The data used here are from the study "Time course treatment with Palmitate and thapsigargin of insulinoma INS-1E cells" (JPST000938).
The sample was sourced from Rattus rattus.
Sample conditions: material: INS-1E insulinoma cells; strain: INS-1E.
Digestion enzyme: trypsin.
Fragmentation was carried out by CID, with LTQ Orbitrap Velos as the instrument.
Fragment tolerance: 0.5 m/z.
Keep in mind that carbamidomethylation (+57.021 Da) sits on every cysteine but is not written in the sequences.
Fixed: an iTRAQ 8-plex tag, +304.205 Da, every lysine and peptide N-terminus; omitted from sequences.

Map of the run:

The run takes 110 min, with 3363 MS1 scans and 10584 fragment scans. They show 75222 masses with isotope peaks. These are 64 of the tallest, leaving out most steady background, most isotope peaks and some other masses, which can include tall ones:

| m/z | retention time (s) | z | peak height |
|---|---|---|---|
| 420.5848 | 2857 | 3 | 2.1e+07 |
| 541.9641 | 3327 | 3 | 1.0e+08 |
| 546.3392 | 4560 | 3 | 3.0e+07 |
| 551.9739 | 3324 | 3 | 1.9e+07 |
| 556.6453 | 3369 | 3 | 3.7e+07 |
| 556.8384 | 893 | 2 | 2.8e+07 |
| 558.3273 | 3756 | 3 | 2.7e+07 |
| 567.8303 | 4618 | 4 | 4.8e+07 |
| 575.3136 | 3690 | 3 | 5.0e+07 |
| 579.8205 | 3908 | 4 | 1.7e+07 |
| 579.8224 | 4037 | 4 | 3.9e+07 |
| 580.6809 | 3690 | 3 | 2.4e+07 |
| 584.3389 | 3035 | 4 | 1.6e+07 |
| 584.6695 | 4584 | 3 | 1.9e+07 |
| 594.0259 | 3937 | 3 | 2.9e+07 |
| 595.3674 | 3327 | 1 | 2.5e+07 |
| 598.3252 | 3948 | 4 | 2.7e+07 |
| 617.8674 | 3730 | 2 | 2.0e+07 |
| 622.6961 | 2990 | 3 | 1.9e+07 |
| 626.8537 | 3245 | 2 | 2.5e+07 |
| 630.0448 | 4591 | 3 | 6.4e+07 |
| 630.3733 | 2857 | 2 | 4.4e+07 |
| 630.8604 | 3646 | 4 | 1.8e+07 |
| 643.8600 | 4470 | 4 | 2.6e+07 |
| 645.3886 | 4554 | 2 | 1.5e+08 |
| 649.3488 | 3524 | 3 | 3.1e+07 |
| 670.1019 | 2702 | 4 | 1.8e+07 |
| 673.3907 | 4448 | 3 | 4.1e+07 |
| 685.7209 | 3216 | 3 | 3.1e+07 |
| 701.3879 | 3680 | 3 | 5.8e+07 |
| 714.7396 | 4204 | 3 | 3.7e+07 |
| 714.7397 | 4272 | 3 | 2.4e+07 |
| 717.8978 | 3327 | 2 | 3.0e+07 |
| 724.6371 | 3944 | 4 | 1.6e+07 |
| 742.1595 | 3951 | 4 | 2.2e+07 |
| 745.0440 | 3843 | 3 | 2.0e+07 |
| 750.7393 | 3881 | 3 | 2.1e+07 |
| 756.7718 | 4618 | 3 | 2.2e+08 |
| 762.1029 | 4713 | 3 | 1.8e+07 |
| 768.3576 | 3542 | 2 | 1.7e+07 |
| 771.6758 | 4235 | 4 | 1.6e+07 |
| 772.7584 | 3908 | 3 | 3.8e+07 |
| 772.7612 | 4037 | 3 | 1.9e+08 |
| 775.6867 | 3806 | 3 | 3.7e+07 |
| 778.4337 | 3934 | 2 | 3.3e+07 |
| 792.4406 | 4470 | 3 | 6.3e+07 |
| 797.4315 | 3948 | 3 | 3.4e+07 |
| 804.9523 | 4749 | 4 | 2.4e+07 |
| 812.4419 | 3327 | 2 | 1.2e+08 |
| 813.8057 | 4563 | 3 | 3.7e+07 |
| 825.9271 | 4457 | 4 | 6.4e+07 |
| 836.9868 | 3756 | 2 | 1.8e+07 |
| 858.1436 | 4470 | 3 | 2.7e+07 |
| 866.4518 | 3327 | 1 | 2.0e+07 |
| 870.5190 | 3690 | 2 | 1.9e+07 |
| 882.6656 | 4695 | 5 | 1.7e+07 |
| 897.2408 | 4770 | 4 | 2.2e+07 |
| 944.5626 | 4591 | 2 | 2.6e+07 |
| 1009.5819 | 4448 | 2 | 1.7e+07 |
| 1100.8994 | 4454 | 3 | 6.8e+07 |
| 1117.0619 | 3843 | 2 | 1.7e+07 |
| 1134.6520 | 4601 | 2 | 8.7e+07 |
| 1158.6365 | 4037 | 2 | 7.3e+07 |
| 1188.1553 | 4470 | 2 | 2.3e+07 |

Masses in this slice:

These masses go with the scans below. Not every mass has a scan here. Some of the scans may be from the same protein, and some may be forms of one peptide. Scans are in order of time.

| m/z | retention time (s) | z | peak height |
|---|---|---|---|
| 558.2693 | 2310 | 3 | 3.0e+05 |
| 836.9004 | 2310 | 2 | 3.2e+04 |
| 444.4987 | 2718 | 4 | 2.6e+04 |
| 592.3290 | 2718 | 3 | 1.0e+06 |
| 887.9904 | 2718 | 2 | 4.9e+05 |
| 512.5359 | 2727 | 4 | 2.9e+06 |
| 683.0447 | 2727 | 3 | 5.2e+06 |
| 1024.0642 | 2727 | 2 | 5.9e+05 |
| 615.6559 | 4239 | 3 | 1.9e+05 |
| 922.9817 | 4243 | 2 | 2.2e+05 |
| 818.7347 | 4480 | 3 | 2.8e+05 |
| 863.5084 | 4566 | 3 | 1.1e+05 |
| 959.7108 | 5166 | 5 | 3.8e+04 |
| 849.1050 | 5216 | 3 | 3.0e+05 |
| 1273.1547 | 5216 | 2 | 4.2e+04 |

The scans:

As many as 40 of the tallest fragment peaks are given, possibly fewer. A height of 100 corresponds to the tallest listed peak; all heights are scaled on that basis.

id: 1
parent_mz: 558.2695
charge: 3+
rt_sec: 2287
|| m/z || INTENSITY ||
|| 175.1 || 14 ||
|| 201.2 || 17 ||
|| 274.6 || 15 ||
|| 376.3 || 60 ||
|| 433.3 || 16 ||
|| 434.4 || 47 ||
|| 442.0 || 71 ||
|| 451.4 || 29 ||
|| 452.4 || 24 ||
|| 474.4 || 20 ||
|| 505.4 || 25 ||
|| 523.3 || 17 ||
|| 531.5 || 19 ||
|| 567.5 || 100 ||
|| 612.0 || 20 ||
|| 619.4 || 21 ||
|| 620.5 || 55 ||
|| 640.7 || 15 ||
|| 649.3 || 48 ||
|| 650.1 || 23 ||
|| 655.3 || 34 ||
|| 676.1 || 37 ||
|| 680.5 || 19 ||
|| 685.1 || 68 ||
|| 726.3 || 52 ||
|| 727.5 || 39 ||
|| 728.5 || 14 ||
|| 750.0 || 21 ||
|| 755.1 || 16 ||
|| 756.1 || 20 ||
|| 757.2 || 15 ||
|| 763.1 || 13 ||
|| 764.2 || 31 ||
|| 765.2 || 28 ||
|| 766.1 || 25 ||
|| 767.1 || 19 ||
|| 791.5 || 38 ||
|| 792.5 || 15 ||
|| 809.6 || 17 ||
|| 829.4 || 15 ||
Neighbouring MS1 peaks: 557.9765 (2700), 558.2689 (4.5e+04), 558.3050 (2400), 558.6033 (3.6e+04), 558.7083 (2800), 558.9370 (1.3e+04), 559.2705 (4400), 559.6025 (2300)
Peptide: ENAGDRADFW(diox)R (confidence 90%)
Peak annotations:
  567.5 b8^2
  442.0 y6^2
  620.5 y10^2
  726.3 y5
  434.4 b1
  791.5 b5
  655.3 y4
  619.4 b3
  750.0 b10^2
  474.4 b6^2
  523.3 y3-NH3
  640.7 b9^2
  792.5 b5 M+1
  175.1 y1

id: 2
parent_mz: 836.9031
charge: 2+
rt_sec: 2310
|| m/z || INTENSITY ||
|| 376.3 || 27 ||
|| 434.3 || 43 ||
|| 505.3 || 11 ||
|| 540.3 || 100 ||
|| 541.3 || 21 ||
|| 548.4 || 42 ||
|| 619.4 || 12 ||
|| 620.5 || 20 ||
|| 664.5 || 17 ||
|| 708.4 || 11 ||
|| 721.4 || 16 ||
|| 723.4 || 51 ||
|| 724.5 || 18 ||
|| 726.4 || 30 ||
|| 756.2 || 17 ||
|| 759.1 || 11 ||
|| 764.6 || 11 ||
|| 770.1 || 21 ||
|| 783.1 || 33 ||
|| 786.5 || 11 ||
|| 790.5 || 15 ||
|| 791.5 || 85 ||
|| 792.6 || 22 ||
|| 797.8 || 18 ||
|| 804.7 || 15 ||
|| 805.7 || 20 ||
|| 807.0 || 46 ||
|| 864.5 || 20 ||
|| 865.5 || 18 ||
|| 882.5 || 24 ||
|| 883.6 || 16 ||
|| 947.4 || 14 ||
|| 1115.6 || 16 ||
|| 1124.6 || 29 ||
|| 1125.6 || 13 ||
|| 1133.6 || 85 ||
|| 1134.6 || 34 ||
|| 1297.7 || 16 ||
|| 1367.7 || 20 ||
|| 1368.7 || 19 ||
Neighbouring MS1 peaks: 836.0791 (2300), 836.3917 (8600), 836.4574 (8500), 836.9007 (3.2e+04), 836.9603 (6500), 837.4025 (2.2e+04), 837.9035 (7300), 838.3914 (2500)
The same neutral mass as scan 1, at another charge and at about the same time. The peaks in common include scan 1's b1, b3, b5, y5 and y10^2.
Peptide: ENAGDRADFW(diox)R (confidence 85%)
Peak annotations:
  540.3 y3
  1133.6 b8
  791.5 b5
  434.3 b1
  548.4 b2
  1134.6 b8 M+1
  726.4 y5
  882.5 y6
  792.6 b5 M+1
  541.3 y3 M+1
  864.5 y6-H2O
  620.5 y10^2
  1115.6 b8-H2O
  883.6 y6 M+1
  1125.6 y9
  619.4 b3
  708.4 y5-H2O

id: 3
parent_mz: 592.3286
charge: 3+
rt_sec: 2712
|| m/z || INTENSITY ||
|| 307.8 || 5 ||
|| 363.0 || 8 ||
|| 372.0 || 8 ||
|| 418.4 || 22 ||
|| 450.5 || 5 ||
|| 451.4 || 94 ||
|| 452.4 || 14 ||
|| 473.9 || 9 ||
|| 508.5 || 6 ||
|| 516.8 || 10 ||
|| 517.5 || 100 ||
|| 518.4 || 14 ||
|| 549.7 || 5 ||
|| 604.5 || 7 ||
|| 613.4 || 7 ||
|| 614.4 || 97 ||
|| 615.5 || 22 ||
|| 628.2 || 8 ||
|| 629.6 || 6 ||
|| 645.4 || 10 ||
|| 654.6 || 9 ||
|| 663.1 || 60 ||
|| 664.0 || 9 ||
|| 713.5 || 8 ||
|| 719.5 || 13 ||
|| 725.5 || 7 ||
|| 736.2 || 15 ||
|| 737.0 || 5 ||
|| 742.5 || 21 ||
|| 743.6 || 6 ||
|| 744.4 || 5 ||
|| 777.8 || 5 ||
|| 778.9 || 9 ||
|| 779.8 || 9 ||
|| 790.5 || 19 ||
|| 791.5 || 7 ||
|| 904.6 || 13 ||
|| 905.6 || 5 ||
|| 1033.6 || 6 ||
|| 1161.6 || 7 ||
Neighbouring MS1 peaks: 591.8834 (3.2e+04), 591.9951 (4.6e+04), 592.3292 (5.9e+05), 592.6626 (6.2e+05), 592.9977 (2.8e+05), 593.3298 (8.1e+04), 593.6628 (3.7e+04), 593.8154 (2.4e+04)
Peptide: LVSDANEQYK (confidence 99%)
Peak annotations:
  517.5 b2 or b7^2
  614.4 y2
  451.4 y1
  663.1 b9^2
  418.4 b1
  615.5 y2 M+1
  742.5 y3
  790.5 b5
  452.4 y1 M+1
  904.6 b6
  719.5 b4
  372.0 y3^2
  604.5 b3
  725.5 y3-NH3
  791.5 b5 M+1
  1161.6 b8
  1033.6 b7
  508.5 b7-H2O^2
  743.6 y3 M+1
  307.8 y2^2
  905.6 b6 M+1

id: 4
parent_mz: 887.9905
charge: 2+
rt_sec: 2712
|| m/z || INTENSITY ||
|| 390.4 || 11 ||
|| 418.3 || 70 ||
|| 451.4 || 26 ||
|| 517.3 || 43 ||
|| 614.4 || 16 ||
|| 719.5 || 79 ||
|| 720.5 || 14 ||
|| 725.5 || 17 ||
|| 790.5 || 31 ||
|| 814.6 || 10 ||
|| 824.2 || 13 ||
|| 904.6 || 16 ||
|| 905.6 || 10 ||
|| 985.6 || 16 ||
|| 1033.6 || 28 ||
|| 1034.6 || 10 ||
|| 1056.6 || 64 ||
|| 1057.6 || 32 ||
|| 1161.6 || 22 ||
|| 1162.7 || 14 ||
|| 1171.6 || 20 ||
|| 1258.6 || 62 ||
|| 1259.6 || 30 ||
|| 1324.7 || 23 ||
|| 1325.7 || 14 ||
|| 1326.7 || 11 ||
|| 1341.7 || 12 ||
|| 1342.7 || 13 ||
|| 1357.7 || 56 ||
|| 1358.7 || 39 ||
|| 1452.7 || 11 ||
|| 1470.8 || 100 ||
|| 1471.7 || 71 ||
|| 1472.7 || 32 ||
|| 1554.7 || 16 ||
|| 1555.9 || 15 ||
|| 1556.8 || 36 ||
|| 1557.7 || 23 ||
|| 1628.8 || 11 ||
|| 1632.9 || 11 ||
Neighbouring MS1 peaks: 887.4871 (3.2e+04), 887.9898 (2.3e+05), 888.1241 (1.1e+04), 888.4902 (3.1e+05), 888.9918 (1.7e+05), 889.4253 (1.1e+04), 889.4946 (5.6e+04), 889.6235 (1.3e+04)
Same neutral mass as scan 3, in a different charge state and at about the same time. The peaks in common include scan 3's b1, b4, b5, b6, b7, b8, y1 and y2.
Peptide: LVSDANEQYK (confidence 99%)
Peak annotations:
  719.5 b4
  418.3 b1
  1056.6 y6
  1258.6 y8
  1357.7 y9
  517.3 b2
  1358.7 y9 M+1
  1057.6 y6 M+1
  790.5 b5
  1259.6 y8 M+1
  1033.6 b7
  451.4 y1
  1324.7 b9
  1161.6 b8
  1171.6 y7
  725.5 y3-NH3
  904.6 b6
  614.4 y2
  985.6 y5
  720.5 b4 M+1
  1162.7 b8 M+1
  1325.7 b9 M+1
  390.4 a1
  1034.6 b7 M+1
  905.6 b6 M+1

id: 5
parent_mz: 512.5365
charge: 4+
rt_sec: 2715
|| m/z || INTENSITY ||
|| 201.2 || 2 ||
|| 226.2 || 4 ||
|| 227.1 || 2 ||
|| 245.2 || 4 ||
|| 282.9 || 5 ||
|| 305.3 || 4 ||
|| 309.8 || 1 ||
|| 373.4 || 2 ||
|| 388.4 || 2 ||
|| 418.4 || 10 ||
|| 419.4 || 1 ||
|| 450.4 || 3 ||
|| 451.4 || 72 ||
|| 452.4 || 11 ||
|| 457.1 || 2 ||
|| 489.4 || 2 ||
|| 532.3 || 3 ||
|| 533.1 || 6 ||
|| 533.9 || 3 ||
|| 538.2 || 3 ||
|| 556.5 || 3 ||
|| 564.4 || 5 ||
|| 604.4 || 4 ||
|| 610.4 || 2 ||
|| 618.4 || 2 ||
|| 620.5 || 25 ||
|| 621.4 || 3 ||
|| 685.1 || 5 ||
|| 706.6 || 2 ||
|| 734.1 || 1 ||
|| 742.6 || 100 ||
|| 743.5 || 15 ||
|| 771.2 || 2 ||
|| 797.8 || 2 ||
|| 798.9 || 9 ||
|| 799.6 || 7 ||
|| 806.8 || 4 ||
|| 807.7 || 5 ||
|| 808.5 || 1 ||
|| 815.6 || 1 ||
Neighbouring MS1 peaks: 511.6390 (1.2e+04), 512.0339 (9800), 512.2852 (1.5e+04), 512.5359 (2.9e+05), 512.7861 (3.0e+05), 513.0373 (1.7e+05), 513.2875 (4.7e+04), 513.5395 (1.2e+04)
Peptide: IAEQEHVQEDLK (confidence 99%)
Peak annotations:
  742.6 b10^2
  451.4 y1
  620.5 b8^2
  452.4 y1 M+1
  418.4 b1
  798.9 b11^2
  564.4 y2
  282.9 y2^2
  685.1 b9^2
  226.2 y1^2
  556.5 b7^2
  489.4 b2
  419.4 b1 M+1

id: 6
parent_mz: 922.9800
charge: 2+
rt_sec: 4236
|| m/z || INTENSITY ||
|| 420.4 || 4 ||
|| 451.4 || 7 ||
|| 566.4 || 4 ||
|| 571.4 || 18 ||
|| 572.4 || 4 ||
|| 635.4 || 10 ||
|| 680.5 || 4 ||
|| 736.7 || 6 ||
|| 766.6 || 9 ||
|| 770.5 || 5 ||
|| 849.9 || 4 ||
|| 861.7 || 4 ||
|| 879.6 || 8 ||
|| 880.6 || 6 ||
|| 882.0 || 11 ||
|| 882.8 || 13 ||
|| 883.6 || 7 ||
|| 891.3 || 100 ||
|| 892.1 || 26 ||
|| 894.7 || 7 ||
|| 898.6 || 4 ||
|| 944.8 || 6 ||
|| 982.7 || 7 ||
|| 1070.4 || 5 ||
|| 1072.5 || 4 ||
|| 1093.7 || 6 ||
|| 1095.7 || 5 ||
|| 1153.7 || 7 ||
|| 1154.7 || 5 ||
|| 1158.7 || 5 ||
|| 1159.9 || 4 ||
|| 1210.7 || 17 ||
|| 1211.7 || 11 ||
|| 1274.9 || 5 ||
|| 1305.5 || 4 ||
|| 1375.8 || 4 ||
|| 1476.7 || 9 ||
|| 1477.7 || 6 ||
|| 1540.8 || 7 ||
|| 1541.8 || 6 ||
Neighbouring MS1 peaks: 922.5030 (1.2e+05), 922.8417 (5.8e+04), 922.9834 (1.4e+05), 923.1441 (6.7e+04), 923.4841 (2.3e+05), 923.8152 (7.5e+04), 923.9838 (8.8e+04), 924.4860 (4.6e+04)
Peptide: TGCFIVIDAM(ox)LER (confidence 90%)
Peak annotations:
  1210.7 b8
  1211.7 b8 M+1
  635.4 y5
  982.7 b6
  1541.8 b11
  1095.7 b7
  770.5 b4

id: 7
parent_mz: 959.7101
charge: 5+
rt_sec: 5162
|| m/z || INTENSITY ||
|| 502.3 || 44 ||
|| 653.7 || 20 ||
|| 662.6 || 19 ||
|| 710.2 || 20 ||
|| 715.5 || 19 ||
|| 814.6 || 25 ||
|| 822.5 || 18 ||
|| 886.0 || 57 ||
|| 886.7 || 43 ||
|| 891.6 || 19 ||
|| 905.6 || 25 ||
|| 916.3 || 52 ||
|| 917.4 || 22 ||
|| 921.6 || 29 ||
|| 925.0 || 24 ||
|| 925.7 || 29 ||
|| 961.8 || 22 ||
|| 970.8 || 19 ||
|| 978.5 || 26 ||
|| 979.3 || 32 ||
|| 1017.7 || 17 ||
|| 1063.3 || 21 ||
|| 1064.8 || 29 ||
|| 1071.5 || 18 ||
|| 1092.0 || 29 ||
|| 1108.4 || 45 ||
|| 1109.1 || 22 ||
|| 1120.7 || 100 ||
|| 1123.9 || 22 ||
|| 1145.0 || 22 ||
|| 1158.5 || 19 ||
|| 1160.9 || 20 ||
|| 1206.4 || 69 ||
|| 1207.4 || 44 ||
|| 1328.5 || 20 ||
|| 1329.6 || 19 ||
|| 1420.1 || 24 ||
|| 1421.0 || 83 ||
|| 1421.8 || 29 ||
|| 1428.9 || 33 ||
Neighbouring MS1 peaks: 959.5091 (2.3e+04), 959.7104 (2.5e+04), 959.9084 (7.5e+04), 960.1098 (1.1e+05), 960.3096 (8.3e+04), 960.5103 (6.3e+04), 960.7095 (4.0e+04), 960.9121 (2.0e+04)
Peptide: unidentified

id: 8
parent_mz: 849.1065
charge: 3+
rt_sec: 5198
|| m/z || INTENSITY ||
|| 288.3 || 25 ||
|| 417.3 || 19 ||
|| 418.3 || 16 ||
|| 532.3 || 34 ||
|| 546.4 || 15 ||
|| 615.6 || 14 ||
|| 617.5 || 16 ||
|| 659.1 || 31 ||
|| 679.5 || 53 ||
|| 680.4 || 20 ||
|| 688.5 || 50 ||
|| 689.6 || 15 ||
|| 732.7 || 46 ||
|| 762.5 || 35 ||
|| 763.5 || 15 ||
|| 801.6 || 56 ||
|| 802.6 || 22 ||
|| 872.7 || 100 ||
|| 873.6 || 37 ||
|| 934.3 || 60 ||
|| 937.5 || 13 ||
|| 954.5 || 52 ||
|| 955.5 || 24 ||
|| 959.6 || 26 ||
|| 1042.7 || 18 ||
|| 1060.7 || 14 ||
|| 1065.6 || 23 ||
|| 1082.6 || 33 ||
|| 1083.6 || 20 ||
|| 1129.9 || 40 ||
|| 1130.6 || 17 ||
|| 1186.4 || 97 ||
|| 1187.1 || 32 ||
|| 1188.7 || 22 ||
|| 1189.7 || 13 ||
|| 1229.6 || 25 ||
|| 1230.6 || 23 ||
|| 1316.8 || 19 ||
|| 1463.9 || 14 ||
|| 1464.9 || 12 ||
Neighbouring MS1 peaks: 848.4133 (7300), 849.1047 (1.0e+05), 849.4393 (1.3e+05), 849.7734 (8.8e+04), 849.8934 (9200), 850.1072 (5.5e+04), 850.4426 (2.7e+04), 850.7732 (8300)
Peptide: LQAALASTQQFQQM(ox)FDELR (confidence 99%)
Peak annotations:
  872.7 b6
  1186.4 b18^2
  934.3 b14^2
  801.6 b5
  679.5 y5 or y10^2
  954.5 y7
  688.5 b4
  732.7 b11^2
  1129.9 b17^2
  873.6 b6 M+1
  532.3 y4
  1082.6 y8
  659.1 b10^2
  959.6 b7
  288.3 y2
  1229.6 y9
  955.5 y7 M+1
  1230.6 y9 M+1
  1188.7 b9
  802.6 b5 M+1
  1083.6 y8 M+1
  417.3 y3
  1316.8 b10
  1042.7 b8-H2O
  617.5 b3
  689.6 b4 M+1
  546.4 b2
  1463.9 b11
  1060.7 b8
  615.6 y9^2
  1189.7 b9 M+1
  937.5 y7-NH3
  1464.9 b11 M+1

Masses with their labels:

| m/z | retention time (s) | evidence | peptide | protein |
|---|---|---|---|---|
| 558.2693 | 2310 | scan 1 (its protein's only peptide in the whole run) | ENAGDRADFW(diox)R | Tjp2 (rests on one peptide) |
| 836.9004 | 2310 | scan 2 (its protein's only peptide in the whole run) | ENAGDRADFW(diox)R | Tjp2 (rests on one peptide) |
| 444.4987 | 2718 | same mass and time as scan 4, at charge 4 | LVSDANEQYK | Macf1 |
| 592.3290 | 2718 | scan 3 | LVSDANEQYK | Macf1 |
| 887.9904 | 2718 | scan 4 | LVSDANEQYK | Macf1 |
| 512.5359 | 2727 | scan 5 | IAEQEHVQEDLK | Macf1 |
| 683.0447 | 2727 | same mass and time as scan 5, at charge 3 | IAEQEHVQEDLK | Macf1 |
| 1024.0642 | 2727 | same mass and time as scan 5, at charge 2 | IAEQEHVQEDLK | Macf1 |
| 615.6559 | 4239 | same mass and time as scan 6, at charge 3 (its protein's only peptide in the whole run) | TGCFIVIDAM(ox)LER | Ptprs (or a close relative) (rests on one peptide) |
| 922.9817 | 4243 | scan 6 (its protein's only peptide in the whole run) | TGCFIVIDAM(ox)LER | Ptprs (or a close relative) (rests on one peptide) |
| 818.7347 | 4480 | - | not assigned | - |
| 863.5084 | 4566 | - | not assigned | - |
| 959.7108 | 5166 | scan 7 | not assigned | - |
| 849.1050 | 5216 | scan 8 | LQAALASTQQFQQM(ox)FDELR | Macf1 |
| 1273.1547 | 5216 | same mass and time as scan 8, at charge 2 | LQAALASTQQFQQM(ox)FDELR | Macf1 |

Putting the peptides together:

- Scans 3, 4, 5 and 8: 3 peptides of Microtubule-actin cross-linking factor 1 (Macf1, D3ZHV2, Rattus norvegicus). These scans cover residues 1091-1102, 2726-2744 and 3686-3695 of its 5430 residues.